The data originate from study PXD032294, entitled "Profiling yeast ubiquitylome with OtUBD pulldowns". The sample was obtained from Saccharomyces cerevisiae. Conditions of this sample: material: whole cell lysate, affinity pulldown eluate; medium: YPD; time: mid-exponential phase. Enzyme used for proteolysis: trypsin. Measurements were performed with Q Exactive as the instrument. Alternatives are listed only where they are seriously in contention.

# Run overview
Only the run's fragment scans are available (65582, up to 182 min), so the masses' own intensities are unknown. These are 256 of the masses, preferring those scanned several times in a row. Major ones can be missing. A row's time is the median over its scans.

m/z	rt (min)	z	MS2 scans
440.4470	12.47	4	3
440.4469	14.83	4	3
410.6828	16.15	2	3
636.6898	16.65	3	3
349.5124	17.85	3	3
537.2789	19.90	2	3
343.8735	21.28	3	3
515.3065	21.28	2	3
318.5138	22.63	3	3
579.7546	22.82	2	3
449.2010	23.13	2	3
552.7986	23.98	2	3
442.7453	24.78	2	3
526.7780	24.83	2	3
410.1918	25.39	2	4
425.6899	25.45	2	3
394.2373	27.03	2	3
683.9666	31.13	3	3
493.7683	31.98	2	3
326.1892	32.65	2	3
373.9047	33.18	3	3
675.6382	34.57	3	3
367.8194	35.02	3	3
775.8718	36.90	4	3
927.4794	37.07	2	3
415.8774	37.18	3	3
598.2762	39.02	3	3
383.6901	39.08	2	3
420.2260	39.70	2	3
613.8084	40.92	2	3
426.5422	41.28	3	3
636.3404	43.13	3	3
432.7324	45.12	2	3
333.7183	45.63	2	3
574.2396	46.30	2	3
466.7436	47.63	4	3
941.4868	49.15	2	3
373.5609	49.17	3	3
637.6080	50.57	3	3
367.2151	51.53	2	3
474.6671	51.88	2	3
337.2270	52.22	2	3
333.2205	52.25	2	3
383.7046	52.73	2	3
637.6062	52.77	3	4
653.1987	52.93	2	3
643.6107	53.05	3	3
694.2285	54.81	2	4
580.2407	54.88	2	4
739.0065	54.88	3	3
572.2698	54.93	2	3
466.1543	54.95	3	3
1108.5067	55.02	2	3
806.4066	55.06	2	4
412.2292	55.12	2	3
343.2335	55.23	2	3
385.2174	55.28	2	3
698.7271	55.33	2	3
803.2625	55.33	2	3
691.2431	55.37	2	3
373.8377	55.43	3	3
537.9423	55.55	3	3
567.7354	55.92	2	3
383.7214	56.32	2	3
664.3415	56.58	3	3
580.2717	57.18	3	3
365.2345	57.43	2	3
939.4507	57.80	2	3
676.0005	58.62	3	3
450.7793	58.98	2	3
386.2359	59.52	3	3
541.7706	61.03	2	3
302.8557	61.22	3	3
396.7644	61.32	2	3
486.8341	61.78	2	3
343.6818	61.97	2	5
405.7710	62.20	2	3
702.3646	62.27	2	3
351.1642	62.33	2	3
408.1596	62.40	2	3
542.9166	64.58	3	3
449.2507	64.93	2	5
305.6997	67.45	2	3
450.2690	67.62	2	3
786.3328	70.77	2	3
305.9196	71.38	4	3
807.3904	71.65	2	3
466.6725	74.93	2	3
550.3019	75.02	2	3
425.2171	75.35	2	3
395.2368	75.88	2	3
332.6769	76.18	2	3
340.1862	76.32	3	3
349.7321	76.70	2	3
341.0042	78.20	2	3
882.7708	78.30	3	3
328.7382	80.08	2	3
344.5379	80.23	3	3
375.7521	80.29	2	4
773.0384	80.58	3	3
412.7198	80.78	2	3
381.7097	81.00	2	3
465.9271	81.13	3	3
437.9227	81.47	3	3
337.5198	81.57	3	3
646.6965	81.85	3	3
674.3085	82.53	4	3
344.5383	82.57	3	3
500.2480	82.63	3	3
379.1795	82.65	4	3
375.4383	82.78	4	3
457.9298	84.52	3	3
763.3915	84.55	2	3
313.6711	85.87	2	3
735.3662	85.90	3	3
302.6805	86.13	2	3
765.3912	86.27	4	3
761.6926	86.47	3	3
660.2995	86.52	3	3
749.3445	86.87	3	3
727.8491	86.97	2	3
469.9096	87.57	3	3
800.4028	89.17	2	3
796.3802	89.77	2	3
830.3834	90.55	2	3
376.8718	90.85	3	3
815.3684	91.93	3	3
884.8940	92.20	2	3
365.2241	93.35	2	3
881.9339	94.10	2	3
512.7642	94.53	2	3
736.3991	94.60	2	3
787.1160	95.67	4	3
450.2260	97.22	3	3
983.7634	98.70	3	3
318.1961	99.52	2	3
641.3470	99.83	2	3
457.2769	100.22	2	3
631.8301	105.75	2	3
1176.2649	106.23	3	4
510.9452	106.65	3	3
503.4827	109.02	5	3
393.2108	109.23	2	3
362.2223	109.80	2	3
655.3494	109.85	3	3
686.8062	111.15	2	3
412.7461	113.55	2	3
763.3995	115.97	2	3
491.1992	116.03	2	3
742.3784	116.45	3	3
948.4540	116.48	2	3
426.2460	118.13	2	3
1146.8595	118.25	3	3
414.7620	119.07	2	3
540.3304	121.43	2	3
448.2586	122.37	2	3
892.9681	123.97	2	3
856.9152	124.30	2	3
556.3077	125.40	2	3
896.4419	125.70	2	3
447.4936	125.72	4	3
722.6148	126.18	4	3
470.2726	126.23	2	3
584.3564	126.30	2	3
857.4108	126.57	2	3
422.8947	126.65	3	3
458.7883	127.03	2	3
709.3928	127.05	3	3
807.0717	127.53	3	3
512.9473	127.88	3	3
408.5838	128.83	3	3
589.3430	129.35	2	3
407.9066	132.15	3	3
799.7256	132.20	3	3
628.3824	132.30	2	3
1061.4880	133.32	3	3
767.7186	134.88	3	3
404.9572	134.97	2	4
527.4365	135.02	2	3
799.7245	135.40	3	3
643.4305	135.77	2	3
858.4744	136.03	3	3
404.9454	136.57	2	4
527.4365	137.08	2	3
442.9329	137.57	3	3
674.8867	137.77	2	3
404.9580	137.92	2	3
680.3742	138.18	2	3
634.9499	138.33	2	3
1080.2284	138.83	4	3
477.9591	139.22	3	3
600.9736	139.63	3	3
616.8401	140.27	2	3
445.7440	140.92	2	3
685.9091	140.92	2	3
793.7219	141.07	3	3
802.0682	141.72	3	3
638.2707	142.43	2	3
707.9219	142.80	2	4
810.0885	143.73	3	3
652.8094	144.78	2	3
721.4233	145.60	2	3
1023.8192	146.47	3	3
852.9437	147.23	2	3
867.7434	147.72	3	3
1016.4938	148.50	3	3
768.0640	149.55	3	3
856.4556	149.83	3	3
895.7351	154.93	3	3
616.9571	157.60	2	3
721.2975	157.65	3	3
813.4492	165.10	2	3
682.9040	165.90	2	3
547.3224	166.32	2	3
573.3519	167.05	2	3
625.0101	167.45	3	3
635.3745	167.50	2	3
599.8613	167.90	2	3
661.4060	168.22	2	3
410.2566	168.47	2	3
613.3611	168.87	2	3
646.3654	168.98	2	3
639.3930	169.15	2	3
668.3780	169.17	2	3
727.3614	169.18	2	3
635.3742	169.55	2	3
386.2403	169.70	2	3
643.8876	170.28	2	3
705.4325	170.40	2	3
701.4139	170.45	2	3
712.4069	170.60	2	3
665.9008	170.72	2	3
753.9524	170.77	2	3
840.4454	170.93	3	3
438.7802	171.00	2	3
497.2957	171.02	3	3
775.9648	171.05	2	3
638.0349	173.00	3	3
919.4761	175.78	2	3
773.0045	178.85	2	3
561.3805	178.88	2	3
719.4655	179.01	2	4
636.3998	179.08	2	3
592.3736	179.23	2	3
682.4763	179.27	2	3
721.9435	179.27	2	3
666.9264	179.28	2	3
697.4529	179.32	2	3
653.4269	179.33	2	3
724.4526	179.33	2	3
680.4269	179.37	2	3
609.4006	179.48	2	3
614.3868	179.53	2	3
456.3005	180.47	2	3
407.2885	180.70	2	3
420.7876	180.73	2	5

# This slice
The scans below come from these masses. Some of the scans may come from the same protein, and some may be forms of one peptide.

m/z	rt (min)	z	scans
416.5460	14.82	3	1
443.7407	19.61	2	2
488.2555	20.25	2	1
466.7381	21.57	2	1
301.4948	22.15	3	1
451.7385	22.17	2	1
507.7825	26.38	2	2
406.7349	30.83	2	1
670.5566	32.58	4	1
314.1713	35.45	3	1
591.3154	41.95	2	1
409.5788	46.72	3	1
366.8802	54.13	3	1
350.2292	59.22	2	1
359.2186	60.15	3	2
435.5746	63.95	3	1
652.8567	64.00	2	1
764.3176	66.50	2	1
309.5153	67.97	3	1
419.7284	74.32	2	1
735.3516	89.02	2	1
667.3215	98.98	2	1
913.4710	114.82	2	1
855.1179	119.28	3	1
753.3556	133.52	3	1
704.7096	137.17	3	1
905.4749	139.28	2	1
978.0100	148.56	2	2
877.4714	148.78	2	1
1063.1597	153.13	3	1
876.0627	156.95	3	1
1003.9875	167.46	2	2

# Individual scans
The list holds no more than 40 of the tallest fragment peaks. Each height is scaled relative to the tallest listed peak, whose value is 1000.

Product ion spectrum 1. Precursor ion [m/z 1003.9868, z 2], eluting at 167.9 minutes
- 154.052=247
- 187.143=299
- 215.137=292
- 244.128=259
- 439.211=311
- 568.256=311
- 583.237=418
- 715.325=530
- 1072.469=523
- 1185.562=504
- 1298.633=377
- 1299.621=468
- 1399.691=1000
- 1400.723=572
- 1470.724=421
Fragment assignments:
int TL-CO: 187.143
int TL: 215.137
y3: 439.211
y4: 568.256
y5: 715.325
y8: 1072.469
y9: 1185.562
y10: 1298.633
y11: 1399.691
y12: 1470.724
Hits:
1. TSSNFATLIDEIFEYEK (firm)
Source protein: Serine/threonine-protein kinase GIN4 (GIN4, Q12263)

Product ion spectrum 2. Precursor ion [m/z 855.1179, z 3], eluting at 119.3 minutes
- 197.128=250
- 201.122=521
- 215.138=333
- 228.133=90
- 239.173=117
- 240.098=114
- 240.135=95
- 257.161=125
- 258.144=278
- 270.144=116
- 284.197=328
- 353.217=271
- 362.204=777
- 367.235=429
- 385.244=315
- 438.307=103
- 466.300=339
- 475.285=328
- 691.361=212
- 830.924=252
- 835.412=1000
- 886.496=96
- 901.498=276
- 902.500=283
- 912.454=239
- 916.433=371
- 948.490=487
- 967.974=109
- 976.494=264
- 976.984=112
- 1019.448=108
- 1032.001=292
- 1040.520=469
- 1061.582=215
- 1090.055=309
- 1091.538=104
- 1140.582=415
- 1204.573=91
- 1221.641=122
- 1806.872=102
Fragment assignments:
int LT-H2O: 197.128
int TV: 201.122
int LT: 215.138
int VQ: 228.133
y2-H2O: 257.161
y2-NH3: 258.144
b3: 284.197
y3: 362.204
b4-H2O: 367.235
b4: 385.244
b5-H2O: 466.300
y4: 475.285
y6: 691.361
y15^2: 830.924
y8: 835.412
y16^2: 912.454
y9: 948.490
y17-NH3^2: 967.974
y17^2: 976.494
y18-NH3^2: 1032.001
y18^2: 1040.520
y10: 1061.582
y19^2: 1090.055
y20^2: 1140.582
y16-NH3: 1806.872
Hits:
1. GILTVQQYADREQLLGSSEISQK (firm)
Source protein: Uncharacterized protein YGR111W (YGR111W, P53265)

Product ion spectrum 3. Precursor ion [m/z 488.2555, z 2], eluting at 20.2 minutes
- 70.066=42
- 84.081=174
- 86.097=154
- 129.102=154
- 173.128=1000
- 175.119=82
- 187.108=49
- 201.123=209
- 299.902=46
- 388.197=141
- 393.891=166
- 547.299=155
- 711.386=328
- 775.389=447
Fragment assignments:
Imm-P: 70.066
Imm-K-NH3: 84.081
Imm-L/I: 86.097
a2: 173.128
y1: 175.119
b2: 201.123
y7^2: 388.197
y4: 547.299
y7-CH4SO: 711.386
y7: 775.389
Hits:
1. SLGGNPM(+15.99)KR (good)
Source protein: Tricalbin-3 (TCB3, Q03640)

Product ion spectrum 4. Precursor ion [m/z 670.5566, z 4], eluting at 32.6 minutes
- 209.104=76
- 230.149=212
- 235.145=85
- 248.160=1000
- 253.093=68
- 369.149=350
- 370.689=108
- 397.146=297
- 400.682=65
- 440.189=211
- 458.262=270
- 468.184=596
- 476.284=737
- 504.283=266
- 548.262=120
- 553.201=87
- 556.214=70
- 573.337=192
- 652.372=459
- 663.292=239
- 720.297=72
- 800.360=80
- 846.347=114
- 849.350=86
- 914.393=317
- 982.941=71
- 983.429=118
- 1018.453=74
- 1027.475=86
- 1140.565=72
Fragment assignments:
int HA: 209.104
y2-H2O: 230.149
y2: 248.160
int DH: 253.093
a4: 369.149
b4: 397.146
y7^2: 400.682
a5: 440.189
b5: 468.184
y5: 548.262
y6: 663.292
y7: 800.360
b9: 846.347
y8: 914.393
y9: 1027.475
y10: 1140.565
Hits:
1. GSDHAPSGHHQYHQLINHDANDTK (good)
Source protein: Tricalbin-3 (TCB3, Q03640)

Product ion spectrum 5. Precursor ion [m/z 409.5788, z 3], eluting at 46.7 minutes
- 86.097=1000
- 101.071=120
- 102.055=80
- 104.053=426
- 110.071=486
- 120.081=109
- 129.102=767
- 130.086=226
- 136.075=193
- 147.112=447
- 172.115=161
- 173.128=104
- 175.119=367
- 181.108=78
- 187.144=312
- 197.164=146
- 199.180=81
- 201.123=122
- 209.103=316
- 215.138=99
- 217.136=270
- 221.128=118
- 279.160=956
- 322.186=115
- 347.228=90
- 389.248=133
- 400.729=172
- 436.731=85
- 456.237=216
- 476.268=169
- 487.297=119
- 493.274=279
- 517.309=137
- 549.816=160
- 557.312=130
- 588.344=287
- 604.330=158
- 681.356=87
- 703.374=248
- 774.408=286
Fragment assignments:
Imm-L/I: 86.097
Imm-E: 102.055
y1: 175.119
y4^2: 279.160
y7^2: 436.731
y8^2: 493.274
y9^2: 549.816
y4: 557.312
Hits:
1. KILTVDPERR (firm)
Source protein: Serine/threonine-protein kinase GIN4 (GIN4, Q12263)

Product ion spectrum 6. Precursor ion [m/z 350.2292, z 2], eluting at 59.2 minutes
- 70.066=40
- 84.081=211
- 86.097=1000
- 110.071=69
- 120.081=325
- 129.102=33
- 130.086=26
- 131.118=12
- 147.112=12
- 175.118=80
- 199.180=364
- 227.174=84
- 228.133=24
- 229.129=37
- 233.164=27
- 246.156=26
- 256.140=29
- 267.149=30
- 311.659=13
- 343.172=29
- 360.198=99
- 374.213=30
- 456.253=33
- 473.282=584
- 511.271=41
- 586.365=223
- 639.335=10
Fragment assignments:
Imm-L/I: 86.097
y1: 175.118
a2: 199.180
b2: 227.174
y5-NH3: 456.253
y5: 473.282
y6: 586.365
Hits:
1. IIGALGR (speculative)
2. ILGALGR (speculative)
I/L variants: identical fragment masses.
Source protein: Saccharopine dehydrogenase [NAD(+), L-lysine-forming] (LYS1, P38998) (or a close relative), if the peptide is right

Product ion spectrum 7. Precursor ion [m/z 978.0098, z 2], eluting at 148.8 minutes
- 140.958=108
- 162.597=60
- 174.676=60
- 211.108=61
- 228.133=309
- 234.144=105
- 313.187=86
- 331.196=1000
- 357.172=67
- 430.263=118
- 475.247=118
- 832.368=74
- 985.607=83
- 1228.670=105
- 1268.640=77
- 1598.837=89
Fragment assignments:
b2-NH3: 211.108
b2: 228.133
y2: 234.144
y3-H2O: 313.187
y3: 331.196
b3: 357.172
y4: 430.263
y11: 1228.670
y14: 1598.837
Hits:
1. INEPSWNETIEVLVPSK (good)
Source protein: Tricalbin-3 (TCB3, Q03640)

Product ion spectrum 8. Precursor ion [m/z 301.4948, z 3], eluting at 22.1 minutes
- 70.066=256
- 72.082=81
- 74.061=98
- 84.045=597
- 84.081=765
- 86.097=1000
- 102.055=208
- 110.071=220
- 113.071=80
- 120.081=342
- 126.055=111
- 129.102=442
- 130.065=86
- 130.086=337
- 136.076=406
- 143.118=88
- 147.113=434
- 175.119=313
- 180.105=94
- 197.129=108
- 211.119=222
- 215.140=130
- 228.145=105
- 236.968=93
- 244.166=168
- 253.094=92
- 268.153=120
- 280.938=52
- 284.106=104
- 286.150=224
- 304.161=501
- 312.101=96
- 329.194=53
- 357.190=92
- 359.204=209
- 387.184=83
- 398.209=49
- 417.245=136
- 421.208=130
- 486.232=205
Fragment assignments:
Imm-E-H2O: 84.045
Imm-L/I: 86.097
Imm-E: 102.055
y1: 175.119
b2-NH3: 211.119
b2: 228.145
y2-H2O: 286.150
y2: 304.161
a3: 329.194
b3: 357.190
y3: 417.245
b4: 486.232
Hits:
1. AREELER (firm)
Source protein: Serine/threonine-protein kinase GIN4 (GIN4, Q12263)

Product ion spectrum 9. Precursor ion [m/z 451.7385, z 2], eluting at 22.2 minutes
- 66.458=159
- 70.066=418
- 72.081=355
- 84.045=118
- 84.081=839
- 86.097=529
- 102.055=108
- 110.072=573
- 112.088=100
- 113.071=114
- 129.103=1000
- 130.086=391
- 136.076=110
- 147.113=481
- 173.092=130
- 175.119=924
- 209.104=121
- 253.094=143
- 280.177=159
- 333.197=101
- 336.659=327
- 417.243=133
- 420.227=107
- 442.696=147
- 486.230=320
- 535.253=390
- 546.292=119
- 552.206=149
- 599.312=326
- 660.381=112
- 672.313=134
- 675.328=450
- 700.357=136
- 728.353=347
The same neutral mass as scan 8, in a different charge state and at about the same time. Shared peaks include scan 8's b4, y1 and y3.
Fragment assignments:
Imm-E-H2O: 84.045
Imm-L/I: 86.097
Imm-E: 102.055
Imm-R-NH3: 112.088
y1: 175.119
y3: 417.243
b4: 486.230
y4: 546.292
b5: 599.312
y5: 675.328
a6: 700.357
b6: 728.353
Hits:
1. AREELER (firm)
Source protein: Serine/threonine-protein kinase GIN4 (GIN4, Q12263)

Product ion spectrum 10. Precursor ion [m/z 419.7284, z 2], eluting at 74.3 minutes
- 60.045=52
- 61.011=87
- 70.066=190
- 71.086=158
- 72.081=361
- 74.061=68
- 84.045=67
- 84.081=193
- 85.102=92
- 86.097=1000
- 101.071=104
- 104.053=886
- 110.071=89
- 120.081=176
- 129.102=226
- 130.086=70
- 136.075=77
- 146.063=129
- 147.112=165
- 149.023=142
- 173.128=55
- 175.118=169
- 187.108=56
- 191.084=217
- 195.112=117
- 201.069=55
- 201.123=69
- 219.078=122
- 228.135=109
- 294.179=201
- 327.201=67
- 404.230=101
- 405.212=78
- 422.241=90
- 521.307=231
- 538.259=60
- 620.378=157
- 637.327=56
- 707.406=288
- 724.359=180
Fragment assignments:
Imm-S: 60.045
Imm-V: 72.081
Imm-Q-NH3: 84.045
Imm-K-NH3: 84.081
Imm-Q: 101.071
Imm-M: 104.053
Imm-F: 120.081
y1-H2O: 129.102
y1-NH3: 130.086
y1: 147.112
int SV: 187.108
a2: 191.084
b2-H2O: 201.069
b2: 219.078
int VQ: 228.135
y2: 294.179
int VVQ: 327.201
y3-H2O: 404.230
y3-NH3: 405.212
y3: 422.241
y4: 521.307
y5: 620.378
y6: 707.406
Hits:
1. MSVVQFK (firm)
Source protein: Serine/threonine-protein kinase GIN4 (GIN4, Q12263)

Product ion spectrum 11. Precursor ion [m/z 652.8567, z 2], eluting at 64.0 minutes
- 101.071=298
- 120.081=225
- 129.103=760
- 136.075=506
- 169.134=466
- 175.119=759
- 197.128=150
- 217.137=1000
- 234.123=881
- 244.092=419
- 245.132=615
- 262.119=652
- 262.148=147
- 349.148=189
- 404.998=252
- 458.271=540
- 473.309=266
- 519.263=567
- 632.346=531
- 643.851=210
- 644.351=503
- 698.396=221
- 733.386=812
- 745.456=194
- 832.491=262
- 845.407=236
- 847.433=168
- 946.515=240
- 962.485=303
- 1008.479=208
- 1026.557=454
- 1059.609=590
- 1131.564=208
Fragment assignments:
Imm-Q: 101.071
Imm-F: 120.081
y1: 175.119
a2: 234.123
b2: 262.119
y2: 262.148
b3: 349.148
y4: 458.271
precursor-H2O^2: 643.851
precursor-NH3^2: 644.351
y6-NH3: 698.396
b7: 847.433
y9-NH3: 1026.557
Hits:
1. NFSLQTRPVSR (firm)
Source protein: Serine/threonine-protein kinase GIN4 (GIN4, Q12263)

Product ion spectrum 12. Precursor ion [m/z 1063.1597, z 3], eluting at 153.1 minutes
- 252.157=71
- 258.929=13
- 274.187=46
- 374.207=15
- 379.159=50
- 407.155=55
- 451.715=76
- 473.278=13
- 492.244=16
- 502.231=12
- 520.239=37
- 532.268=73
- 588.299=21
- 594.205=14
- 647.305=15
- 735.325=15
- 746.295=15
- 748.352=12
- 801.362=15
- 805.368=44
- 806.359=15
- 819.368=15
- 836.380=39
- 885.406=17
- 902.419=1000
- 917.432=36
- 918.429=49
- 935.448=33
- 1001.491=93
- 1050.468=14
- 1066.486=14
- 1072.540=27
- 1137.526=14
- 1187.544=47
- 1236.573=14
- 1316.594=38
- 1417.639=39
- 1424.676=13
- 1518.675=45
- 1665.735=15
Fragment assignments:
y2: 274.187
int PYI: 374.207
a4: 379.159
b4: 407.155
y8^2: 451.715
int PYIV: 473.278
y9-H2O^2: 492.244
b5-H2O: 502.231
b5: 520.239
y4: 532.268
y5: 647.305
b7: 735.325
y6: 748.352
y7: 805.368
b8: 836.380
y8-NH3: 885.406
y8: 902.419
b9-H2O: 917.432
b9-NH3: 918.429
b9: 935.448
y9: 1001.491
b10: 1050.468
y10: 1072.540
y11: 1187.544
y12: 1316.594
y13: 1417.639
y14: 1518.675
y15: 1665.735
Hits:
1. GSDFITNTVDPYIVM(+15.99)TTEDAVPGTDEEVR (firm)
Source protein: Tricalbin-3 (TCB3, Q03640)

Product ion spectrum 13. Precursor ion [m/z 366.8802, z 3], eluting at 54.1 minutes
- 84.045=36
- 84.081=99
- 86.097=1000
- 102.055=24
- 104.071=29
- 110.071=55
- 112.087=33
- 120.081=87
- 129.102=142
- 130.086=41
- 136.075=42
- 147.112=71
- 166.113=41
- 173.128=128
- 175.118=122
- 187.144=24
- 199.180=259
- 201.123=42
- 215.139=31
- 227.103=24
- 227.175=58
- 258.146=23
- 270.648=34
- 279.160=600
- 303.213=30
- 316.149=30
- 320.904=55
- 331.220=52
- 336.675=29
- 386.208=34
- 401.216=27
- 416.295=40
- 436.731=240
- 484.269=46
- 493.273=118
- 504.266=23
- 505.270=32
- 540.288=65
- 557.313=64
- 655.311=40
Relative to scan 5, the neutral mass is about 128.10 Da lighter. Recurring here: that scan's y1, y4, y4^2, y7^2 and y8^2.
Fragment assignments:
Imm-E-H2O: 84.045
Imm-L/I: 86.097
Imm-E: 102.055
Imm-R-NH3: 112.087
y2^2: 166.113
int TV-CO: 173.128
y1: 175.118
int LT-CO: 187.144
a2: 199.180
int TV: 201.123
int LT: 215.139
int PE: 227.103
b2: 227.175
y4-NH3^2: 270.648
y4^2: 279.160
int TVD: 316.149
y2: 331.220
y5^2: 336.675
y6^2: 386.208
y7^2: 436.731
y8-H2O^2: 484.269
y8^2: 493.273
y4-NH3: 540.288
y4: 557.313
y5-NH3: 655.311
Hits:
1. ILTVDPERR (firm)
Source protein: Serine/threonine-protein kinase GIN4 (GIN4, Q12263)

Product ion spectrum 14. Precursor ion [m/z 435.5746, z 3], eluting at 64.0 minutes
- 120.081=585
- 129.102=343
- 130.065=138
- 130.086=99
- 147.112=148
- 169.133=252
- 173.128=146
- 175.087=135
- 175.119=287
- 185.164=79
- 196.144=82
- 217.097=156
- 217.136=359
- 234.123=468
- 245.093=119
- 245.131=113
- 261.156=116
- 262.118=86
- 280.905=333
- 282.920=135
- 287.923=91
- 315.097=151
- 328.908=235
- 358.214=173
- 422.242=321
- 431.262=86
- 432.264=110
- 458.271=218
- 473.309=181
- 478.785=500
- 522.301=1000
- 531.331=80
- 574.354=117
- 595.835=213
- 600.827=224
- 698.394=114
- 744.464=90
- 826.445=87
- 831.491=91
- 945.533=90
Same neutral mass as scan 11, at another charge and at about the same time. The peaks in common include scan 11's b2, y1 and y4.
Fragment assignments:
Imm-F: 120.081
y1: 175.119
a2: 234.123
b2-NH3: 245.093
b2: 262.118
y6^2: 358.214
y7^2: 422.242
y4: 458.271
y8^2: 478.785
y9^2: 522.301
y10^2: 595.835
y6-NH3: 698.394
y7-NH3: 826.445
Hits:
1. NFSLQTRPVSR (firm)
Source protein: Serine/threonine-protein kinase GIN4 (GIN4, Q12263)

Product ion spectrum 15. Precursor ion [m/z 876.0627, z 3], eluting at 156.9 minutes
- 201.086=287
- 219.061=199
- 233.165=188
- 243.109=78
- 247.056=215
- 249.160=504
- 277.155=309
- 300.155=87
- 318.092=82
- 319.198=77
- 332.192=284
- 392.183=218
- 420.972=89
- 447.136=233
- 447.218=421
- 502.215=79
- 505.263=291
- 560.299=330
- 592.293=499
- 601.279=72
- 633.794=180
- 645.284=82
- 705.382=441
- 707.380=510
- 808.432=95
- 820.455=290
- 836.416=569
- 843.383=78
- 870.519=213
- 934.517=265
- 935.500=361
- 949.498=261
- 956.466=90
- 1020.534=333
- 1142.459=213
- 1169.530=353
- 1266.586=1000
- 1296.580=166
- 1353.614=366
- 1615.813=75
Fragment assignments:
int AE: 201.086
int PC(+45.99)-CO: 219.061
int PC(+45.99): 247.056
a2: 249.160
b2: 277.155
int PC(+45.99)A: 318.092
y3: 332.192
b3: 392.183
int PC(+45.99)AE: 447.136
y4: 447.218
y5: 560.299
y11^2: 633.794
y7: 820.455
y8: 949.498
y9: 1020.534
b11-H2O: 1142.459
y10: 1169.530
y11: 1266.586
y12: 1353.614
Hits:
1. YLDTTSSM(+15.99)TGSLSPC(+45.99)AELFIDGQK (firm)
Source protein: Tricalbin-3 (TCB3, Q03640)

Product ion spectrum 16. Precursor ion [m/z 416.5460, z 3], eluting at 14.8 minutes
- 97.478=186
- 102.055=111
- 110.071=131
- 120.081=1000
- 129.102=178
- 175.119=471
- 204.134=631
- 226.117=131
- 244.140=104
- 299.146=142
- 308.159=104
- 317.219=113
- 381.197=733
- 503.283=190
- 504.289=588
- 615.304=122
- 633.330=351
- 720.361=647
Fragment assignments:
Imm-E: 102.055
Imm-H: 110.071
Imm-F: 120.081
y1: 175.119
b2: 244.140
b5-H2O^2: 299.146
b3: 381.197
y4: 504.289
b5: 615.304
y5: 633.330
y6: 720.361
Hits:
1. SRHFSESNKR (firm)
Source protein: Serine/threonine-protein kinase GIN4 (GIN4, Q12263)

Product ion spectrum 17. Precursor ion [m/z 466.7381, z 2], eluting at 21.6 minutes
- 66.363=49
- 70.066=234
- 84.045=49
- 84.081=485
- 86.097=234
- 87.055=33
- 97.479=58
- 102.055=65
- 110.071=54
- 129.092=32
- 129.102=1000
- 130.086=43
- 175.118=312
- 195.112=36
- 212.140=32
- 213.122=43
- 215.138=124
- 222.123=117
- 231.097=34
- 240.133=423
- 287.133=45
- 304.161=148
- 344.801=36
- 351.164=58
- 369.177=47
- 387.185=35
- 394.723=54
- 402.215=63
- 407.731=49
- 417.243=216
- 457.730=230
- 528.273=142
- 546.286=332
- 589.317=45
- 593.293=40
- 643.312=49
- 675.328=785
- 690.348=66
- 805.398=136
Fragment assignments:
Imm-E-H2O: 84.045
Imm-K-NH3: 84.081
Imm-L/I: 86.097
a1: 102.055
y1: 175.118
b2-H2O: 240.133
y2-NH3: 287.133
y2: 304.161
b3-H2O: 369.177
b3: 387.185
y6^2: 402.215
y3: 417.243
precursor-H2O^2: 457.730
y4-H2O: 528.273
y4: 546.286
y5: 675.328
Hits:
1. EKEELER (firm)
Source protein: Serine/threonine-protein kinase GIN4 (GIN4, Q12263)

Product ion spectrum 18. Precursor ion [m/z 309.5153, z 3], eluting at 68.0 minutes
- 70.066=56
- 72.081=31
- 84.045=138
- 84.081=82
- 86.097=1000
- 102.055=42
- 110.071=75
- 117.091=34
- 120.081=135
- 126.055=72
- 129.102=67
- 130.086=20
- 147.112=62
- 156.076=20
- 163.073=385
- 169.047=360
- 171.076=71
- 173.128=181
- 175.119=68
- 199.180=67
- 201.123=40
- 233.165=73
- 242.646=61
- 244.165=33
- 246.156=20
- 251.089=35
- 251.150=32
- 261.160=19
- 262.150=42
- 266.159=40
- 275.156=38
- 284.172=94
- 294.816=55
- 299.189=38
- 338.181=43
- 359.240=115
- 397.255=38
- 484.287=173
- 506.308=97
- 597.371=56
Fragment assignments:
Imm-E-H2O: 84.045
Imm-K-NH3: 84.081
Imm-L/I: 86.097
a1: 102.055
Imm-H: 110.071
y1-H2O: 129.102
y1-NH3: 130.086
y1: 147.112
int SL-CO: 173.128
int SL: 201.123
y4^2: 242.646
int LH: 251.150
y2-H2O: 266.159
y2: 284.172
y5^2: 299.189
int SLH: 338.181
y3: 397.255
y4: 484.287
y5: 597.371
Hits:
1. ESLLSLHK (firm)
Source protein: Uncharacterized protein YGR111W (YGR111W, P53265)

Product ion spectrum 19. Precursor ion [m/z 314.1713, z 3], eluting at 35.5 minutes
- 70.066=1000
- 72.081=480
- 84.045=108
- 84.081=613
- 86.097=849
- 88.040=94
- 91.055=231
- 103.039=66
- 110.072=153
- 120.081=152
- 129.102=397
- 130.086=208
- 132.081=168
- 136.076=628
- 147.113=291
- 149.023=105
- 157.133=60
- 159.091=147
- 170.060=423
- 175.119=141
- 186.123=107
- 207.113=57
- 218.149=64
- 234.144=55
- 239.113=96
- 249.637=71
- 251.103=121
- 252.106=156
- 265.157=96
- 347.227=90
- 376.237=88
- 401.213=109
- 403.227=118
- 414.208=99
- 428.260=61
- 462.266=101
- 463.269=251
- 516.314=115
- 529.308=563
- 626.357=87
Fragment assignments:
Imm-K-NH3: 84.081
Imm-L/I: 86.097
Imm-H: 110.072
y1-H2O: 129.102
y1-NH3: 130.086
y1: 147.113
Imm-W: 159.091
y2: 218.149
y4: 403.227
y5: 516.314
Hits:
1. WTHLANAK (firm)
Source protein: Uncharacterized protein YGR111W (YGR111W, P53265)

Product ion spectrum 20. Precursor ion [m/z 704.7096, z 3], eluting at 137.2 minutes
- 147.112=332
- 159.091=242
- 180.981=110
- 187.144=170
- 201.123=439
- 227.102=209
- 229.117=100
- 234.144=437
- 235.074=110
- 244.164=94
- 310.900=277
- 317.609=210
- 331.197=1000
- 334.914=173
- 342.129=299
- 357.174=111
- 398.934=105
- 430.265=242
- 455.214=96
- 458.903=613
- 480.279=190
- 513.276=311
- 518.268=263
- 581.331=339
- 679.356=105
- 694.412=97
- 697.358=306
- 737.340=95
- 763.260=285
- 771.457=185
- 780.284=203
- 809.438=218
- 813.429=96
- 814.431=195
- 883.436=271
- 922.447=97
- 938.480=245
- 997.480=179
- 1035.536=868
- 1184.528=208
Fragment assignments:
y1: 147.112
Imm-W: 159.091
y2: 234.144
y3: 331.197
int INE: 357.174
y4: 430.265
b4: 513.276
b6-H2O: 679.356
b6: 697.358
y7: 771.457
b7: 883.436
b8: 997.480
Hits:
1. RINEPSWNETIEVLVPSK at M+1 (firm)
Source protein: Tricalbin-3 (TCB3, Q03640)

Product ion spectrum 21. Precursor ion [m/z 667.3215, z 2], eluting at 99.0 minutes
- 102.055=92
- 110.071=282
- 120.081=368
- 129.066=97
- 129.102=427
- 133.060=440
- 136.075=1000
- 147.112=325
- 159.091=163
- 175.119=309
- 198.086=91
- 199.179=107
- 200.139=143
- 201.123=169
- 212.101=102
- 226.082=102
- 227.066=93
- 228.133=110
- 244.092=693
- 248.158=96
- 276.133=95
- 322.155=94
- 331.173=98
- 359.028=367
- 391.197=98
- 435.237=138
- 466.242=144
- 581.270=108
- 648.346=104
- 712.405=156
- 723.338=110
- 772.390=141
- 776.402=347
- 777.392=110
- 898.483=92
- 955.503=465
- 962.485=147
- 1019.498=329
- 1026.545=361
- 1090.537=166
Fragment assignments:
Imm-W: 159.091
y1: 175.119
b2-H2O: 226.082
b2-NH3: 227.066
b2: 244.092
y2: 322.155
y3: 435.237
y5: 648.346
y6-CH4SO: 712.405
y6: 776.402
y7-CH4SO: 898.483
y8-CH4SO: 955.503
y7: 962.485
y8: 1019.498
y9-CH4SO: 1026.545
y9: 1090.537
Hits:
1. DQAGWQNVLM(+15.99)R (firm)
Source protein: Saccharopine dehydrogenase [NAD(+), L-lysine-forming] (LYS1, P38998)

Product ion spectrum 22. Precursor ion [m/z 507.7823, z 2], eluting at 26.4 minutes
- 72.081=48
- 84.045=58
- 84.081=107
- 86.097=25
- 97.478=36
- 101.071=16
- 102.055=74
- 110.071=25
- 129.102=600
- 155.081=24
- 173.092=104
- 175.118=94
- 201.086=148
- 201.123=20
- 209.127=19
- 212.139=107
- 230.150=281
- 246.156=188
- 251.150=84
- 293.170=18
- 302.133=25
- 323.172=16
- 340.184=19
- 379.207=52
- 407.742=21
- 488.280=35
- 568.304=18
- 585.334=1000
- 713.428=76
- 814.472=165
Fragment assignments:
Imm-E-H2O: 84.045
Imm-K-NH3: 84.081
Imm-L/I: 86.097
Imm-E: 102.055
a2: 173.092
y1: 175.118
b2: 201.086
int TK-H2O: 212.139
int TK: 230.150
y2: 246.156
y5^2: 293.170
b3: 302.133
int PLE: 340.184
y7^2: 407.742
y4: 488.280
y5-NH3: 568.304
y5: 585.334
y6: 713.428
y7: 814.472
Hits:
1. AETKPLEAR (firm)
Source protein: Saccharopine dehydrogenase [NAD(+), L-lysine-forming] (LYS1, P38998)

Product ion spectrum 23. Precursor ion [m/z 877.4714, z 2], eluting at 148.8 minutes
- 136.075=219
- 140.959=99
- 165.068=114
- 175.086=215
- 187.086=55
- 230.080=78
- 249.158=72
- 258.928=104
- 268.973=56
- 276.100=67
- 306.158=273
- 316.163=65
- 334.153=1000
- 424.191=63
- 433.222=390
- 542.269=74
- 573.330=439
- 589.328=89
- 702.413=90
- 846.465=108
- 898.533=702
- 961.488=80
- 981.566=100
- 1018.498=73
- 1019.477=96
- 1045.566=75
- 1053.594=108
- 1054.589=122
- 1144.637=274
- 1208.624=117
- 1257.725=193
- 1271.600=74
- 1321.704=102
Fragment assignments:
Imm-Y: 136.075
a2: 306.158
b2: 334.153
int IYM(+15.99): 424.191
b3: 433.222
y5: 589.328
y6: 702.413
y8: 898.533
y9-CH4SO: 981.566
y9: 1045.566
y10-CH4SO: 1144.637
y10: 1208.624
y11: 1321.704
Hits:
1. FWVIYM(+15.99)PVLSQQVK (firm)
Source protein: Tricalbin-3 (TCB3, Q03640)

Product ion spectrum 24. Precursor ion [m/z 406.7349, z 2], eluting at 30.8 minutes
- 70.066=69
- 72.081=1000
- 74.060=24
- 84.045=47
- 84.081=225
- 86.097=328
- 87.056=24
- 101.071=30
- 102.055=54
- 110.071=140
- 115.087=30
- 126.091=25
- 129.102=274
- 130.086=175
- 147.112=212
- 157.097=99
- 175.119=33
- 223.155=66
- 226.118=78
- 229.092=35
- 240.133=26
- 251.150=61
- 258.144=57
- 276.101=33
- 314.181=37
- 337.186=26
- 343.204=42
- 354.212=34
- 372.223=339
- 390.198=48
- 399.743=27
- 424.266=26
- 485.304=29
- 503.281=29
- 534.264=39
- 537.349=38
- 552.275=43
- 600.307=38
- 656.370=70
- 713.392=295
Fragment assignments:
Imm-P: 70.066
Imm-V: 72.081
Imm-Q-NH3: 84.045
Imm-K-NH3: 84.081
Imm-L/I: 86.097
Imm-N: 87.056
Imm-Q: 101.071
a2: 129.102
y1-NH3: 130.086
y1: 147.112
b2: 157.097
int PQ: 226.118
int GGN: 229.092
y2-NH3: 258.144
y3-H2O: 354.212
y3: 372.223
y4: 485.304
y6: 656.370
y7: 713.392
Hits:
1. VGGNLPQK (firm)
Source protein: Tricalbin-3 (TCB3, Q03640)

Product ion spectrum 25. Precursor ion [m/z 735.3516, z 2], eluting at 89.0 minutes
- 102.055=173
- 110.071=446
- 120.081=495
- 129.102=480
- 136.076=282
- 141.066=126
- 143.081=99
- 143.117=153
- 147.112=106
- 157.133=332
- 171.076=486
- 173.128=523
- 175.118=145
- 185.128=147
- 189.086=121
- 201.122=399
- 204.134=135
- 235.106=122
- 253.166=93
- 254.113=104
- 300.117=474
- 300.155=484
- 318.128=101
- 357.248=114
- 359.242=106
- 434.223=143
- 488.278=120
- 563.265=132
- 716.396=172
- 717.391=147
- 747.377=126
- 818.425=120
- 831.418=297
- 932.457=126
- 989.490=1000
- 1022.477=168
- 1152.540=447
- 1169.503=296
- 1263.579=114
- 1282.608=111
Fragment assignments:
Imm-E: 102.055
Imm-F: 120.081
y1-H2O: 129.102
y1: 147.112
a2: 157.133
b2: 185.128
y2: 204.134
b3: 300.155
y4: 434.223
y5: 563.265
y8: 818.425
y10: 1022.477
Hits:
1. IADFGM(+15.99)AALETEGK at M+1 (firm)
Source protein: Serine/threonine-protein kinase GIN4 (GIN4, Q12263)

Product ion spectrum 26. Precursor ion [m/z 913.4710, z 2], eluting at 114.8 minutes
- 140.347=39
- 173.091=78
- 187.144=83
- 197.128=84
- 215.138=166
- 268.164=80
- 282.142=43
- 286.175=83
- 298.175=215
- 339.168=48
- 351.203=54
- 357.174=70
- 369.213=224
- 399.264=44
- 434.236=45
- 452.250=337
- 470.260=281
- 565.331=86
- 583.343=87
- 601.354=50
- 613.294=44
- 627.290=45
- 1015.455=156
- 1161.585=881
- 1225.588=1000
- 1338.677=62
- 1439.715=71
Fragment assignments:
b2: 173.091
int IT-CO: 187.144
int IT-H2O: 197.128
int IT: 215.138
b3-H2O: 268.164
b3: 286.175
int PIS: 298.175
b4-H2O: 369.213
b5-H2O: 470.260
b6-H2O: 583.343
b6: 601.354
y10^2: 613.294
y8: 1015.455
y10-CH4SO: 1161.585
y10: 1225.588
y11: 1338.677
y12: 1439.715
Hits:
1. TAITTLPISNM(+15.99)EYLSR (good)
Source protein: Lysophosphatidic acid:oleoyl-CoA acyltransferase 1 (LOA1, Q06508)

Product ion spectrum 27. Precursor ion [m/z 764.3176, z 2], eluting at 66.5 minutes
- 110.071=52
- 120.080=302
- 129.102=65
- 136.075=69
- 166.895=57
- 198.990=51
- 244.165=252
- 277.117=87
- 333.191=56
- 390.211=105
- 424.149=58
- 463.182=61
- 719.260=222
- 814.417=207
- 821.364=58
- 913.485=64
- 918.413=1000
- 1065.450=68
Fragment assignments:
Imm-F: 120.080
int EF: 277.117
b4: 463.182
y7: 821.364
y8: 918.413
y9: 1065.450
Hits:
1. GEFEM(+15.99)PSDDEISR (good)
Source protein: Serine/threonine-protein kinase GIN4 (GIN4, Q12263)

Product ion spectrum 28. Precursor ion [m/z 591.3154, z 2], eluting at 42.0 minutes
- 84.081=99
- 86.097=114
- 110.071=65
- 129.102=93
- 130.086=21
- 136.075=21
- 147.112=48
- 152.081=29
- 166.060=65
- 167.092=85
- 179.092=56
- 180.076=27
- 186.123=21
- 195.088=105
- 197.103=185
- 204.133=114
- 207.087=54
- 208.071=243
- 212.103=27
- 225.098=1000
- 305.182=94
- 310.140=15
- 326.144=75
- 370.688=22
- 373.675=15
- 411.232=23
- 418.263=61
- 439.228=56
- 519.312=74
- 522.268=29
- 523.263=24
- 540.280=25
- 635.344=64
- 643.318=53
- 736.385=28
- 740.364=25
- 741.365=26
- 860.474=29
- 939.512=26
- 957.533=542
Fragment assignments:
Imm-K-NH3: 84.081
Imm-L/I: 86.097
Imm-H: 110.071
y1-H2O: 129.102
y1-NH3: 130.086
y1: 147.112
y2-H2O: 186.123
a2: 197.103
y2: 204.133
b2-H2O: 207.087
int PN: 212.103
b2: 225.098
y3: 305.182
int PNN: 326.144
y4: 418.263
b8^2: 439.228
y5: 519.312
y8: 860.474
y9-H2O: 939.512
y9: 957.533
Hits:
1. SHPNNLTLTGK (firm)
Source protein: Serine/threonine-protein kinase GIN4 (GIN4, Q12263)

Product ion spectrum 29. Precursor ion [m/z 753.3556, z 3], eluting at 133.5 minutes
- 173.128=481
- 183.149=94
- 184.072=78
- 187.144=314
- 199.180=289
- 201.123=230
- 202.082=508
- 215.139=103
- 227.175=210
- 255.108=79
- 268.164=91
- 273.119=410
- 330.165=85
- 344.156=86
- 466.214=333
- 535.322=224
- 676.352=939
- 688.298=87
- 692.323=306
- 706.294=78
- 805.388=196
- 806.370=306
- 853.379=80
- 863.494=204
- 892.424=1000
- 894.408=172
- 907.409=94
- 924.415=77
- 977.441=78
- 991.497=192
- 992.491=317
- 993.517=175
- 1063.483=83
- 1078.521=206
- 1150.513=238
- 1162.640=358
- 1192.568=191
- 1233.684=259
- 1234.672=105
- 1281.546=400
Fragment assignments:
a2: 173.128
int NS-H2O: 184.072
b2: 201.123
int NS: 202.082
int ANS-H2O: 255.108
int PIG: 268.164
int ANS: 273.119
b3: 330.165
int AANS: 344.156
y4: 466.214
y6: 676.352
b7-H2O: 688.298
b7: 706.294
y7: 805.388
b8: 853.379
y8: 892.424
b9: 924.415
b10-H2O: 977.441
y9: 991.497
y10: 1078.521
y11: 1192.568
Hits:
1. SIEM(+15.99)TGAFAAANSVSEPIGC(+45.99)IK (firm)
Source protein: Tricalbin-3 (TCB3, Q03640)

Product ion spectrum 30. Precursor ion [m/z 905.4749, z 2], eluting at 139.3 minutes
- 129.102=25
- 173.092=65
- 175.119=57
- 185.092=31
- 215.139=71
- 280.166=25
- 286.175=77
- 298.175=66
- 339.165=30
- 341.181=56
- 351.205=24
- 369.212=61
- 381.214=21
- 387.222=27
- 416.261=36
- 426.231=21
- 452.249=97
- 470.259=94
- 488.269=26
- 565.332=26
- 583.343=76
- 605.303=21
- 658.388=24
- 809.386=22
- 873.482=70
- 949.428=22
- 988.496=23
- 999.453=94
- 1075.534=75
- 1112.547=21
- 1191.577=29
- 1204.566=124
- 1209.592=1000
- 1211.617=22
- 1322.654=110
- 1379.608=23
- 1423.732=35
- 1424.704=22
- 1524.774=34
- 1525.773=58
Relative to scan 26, the neutral mass is about 15.99 Da lighter. Shared peaks include that scan's b2 and b3. Shifted by that mass, divided by the ion's charge: scan 26's y8 to 999.453, y10 to 1209.592, y10^2 to 605.303, y12 to 1423.732.
Fragment assignments:
b2: 173.092
y1: 175.119
int IT: 215.139
int PIS-H2O: 280.166
b3: 286.175
int PIS: 298.175
b4-H2O: 369.212
b4: 387.222
b5-H2O: 470.259
b5: 488.269
b6-H2O: 583.343
y10^2: 605.303
y8: 999.453
y9: 1112.547
y10-H2O: 1191.577
y10: 1209.592
y11: 1322.654
y12: 1423.732
y13: 1524.774
y13 13C: 1525.773
Hits:
1. TAITTLPISNMEYLSR (firm)
Source protein: Lysophosphatidic acid:oleoyl-CoA acyltransferase 1 (LOA1, Q06508)
Likely co-fragmented peptide: DIHGADLSGTIDDSIESDSQEILQR [z=3] - y3 416.261, y5 658.388, y7 873.482, y9 1075.534

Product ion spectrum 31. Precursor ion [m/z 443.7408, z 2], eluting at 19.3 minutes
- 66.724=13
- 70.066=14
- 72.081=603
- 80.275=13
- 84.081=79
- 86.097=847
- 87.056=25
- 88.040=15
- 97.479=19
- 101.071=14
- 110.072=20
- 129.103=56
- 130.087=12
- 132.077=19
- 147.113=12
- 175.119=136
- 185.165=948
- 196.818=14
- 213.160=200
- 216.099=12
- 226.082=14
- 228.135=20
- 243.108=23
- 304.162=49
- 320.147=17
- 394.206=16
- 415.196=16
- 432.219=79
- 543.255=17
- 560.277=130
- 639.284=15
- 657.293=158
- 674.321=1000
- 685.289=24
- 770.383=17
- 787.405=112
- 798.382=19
Fragment assignments:
Imm-V: 72.081
Imm-L/I: 86.097
Imm-N: 87.056
Imm-Q: 101.071
y1: 175.119
a2: 185.165
b2: 213.160
int IN: 228.135
int NQ: 243.108
y2: 304.162
y6^2: 394.206
y3-NH3: 415.196
y3: 432.219
y4-NH3: 543.255
y4: 560.277
y5-NH3: 657.293
y5: 674.321
y6-NH3: 770.383
y6: 787.405
Hits:
1. VINQQER (firm)
Source protein: Tricalbin-3 (TCB3, Q03640)

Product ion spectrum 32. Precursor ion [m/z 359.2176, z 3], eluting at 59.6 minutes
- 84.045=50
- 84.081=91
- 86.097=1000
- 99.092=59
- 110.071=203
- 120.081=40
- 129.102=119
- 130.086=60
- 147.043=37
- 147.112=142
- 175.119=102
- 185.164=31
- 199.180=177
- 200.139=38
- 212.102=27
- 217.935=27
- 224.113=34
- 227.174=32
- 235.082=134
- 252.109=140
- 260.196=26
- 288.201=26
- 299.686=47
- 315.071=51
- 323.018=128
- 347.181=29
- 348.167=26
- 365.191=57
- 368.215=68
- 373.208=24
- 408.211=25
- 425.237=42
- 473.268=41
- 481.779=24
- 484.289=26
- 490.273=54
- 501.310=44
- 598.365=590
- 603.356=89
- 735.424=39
Fragment assignments:
Imm-L/I: 86.097
Imm-H: 110.071
y1: 175.119
a2: 199.180
int PN: 212.102
int NH-CO: 224.113
b2: 227.174
int NH: 252.109
y2: 288.201
y5^2: 299.686
int LNH: 365.191
y6^2: 368.215
y7^2: 425.237
y8-NH3^2: 473.268
y8^2: 481.779
y4-NH3: 484.289
y4: 501.310
y5: 598.365
y6: 735.424
Hits:
1. LLNHPNVLR (firm)
Source protein: Serine/threonine-protein kinase GIN4 (GIN4, Q12263)

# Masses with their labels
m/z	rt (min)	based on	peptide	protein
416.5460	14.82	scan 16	SRHFSESNKR	GIN4
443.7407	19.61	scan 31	VINQQER	TCB3
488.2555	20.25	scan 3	SLGGNPM(+15.99)KR	TCB3
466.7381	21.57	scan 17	EKEELER	GIN4
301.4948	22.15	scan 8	AREELER	GIN4
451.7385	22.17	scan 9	AREELER	GIN4
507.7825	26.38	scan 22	AETKPLEAR	LYS1
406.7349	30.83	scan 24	VGGNLPQK	TCB3
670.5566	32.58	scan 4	GSDHAPSGHHQYHQLINHDANDTK	TCB3
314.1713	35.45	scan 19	WTHLANAK	YGR111W
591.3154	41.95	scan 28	SHPNNLTLTGK	GIN4
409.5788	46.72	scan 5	KILTVDPERR	GIN4
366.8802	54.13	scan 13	ILTVDPERR	GIN4
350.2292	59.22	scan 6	IIGALGR (only a guess)	LYS1 (or a close relative), if the peptide is right
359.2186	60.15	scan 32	LLNHPNVLR	GIN4
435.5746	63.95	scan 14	NFSLQTRPVSR	GIN4
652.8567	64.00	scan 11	NFSLQTRPVSR	GIN4
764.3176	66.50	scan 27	GEFEM(+15.99)PSDDEISR	GIN4
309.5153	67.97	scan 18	ESLLSLHK	YGR111W
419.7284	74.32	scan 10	MSVVQFK	GIN4
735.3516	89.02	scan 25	IADFGM(+15.99)AALETEGK at M+1	GIN4
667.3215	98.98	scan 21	DQAGWQNVLM(+15.99)R	LYS1
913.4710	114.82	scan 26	TAITTLPISNM(+15.99)EYLSR	LOA1
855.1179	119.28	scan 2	GILTVQQYADREQLLGSSEISQK	YGR111W
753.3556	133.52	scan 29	SIEM(+15.99)TGAFAAANSVSEPIGC(+45.99)IK	TCB3
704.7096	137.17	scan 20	RINEPSWNETIEVLVPSK at M+1	TCB3
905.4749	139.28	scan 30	TAITTLPISNMEYLSR	LOA1
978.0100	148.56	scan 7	INEPSWNETIEVLVPSK	TCB3
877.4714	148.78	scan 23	FWVIYM(+15.99)PVLSQQVK	TCB3
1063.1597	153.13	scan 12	GSDFITNTVDPYIVM(+15.99)TTEDAVPGTDEEVR	TCB3
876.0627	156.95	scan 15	YLDTTSSM(+15.99)TGSLSPC(+45.99)AELFIDGQK	TCB3
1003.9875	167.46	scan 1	TSSNFATLIDEIFEYEK	GIN4

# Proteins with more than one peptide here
- Scans 1, 5, 8, 9, 10, 11, 13, 14, 16, 17, 25, 27, 28 and 32: 12 peptides of Serine/threonine-protein kinase GIN4 (GIN4, Q12263). These scans cover residues 87-95, 172-185, 248-260, 268-277, 539-555, 562-568, 575-581, 664-674, 801-810, 1074-1084 and 1108-1114 of its 1142 residues.
- Scans 2, 18 and 19: 3 peptides of Uncharacterized protein YGR111W (YGR111W, P53265). These scans cover residues 23-30, 34-56 and 233-240 of its 400 residues.
- Scans 3, 4, 7, 12, 15, 20, 23, 24, 29 and 31: 10 peptides of Tricalbin-3 (TCB3, Q03640). These scans cover residues 25-63, 286-299, 505-533, 674-697, 706-723, 780-801 and 1307-1315 of its 1545 residues.
- Scans 21 and 22: 2 peptides of Saccharopine dehydrogenase [NAD(+), L-lysine-forming] (LYS1, P38998). These scans cover residues 10-18 and 100-110 of its 373 residues. Scan 6 may belong here too.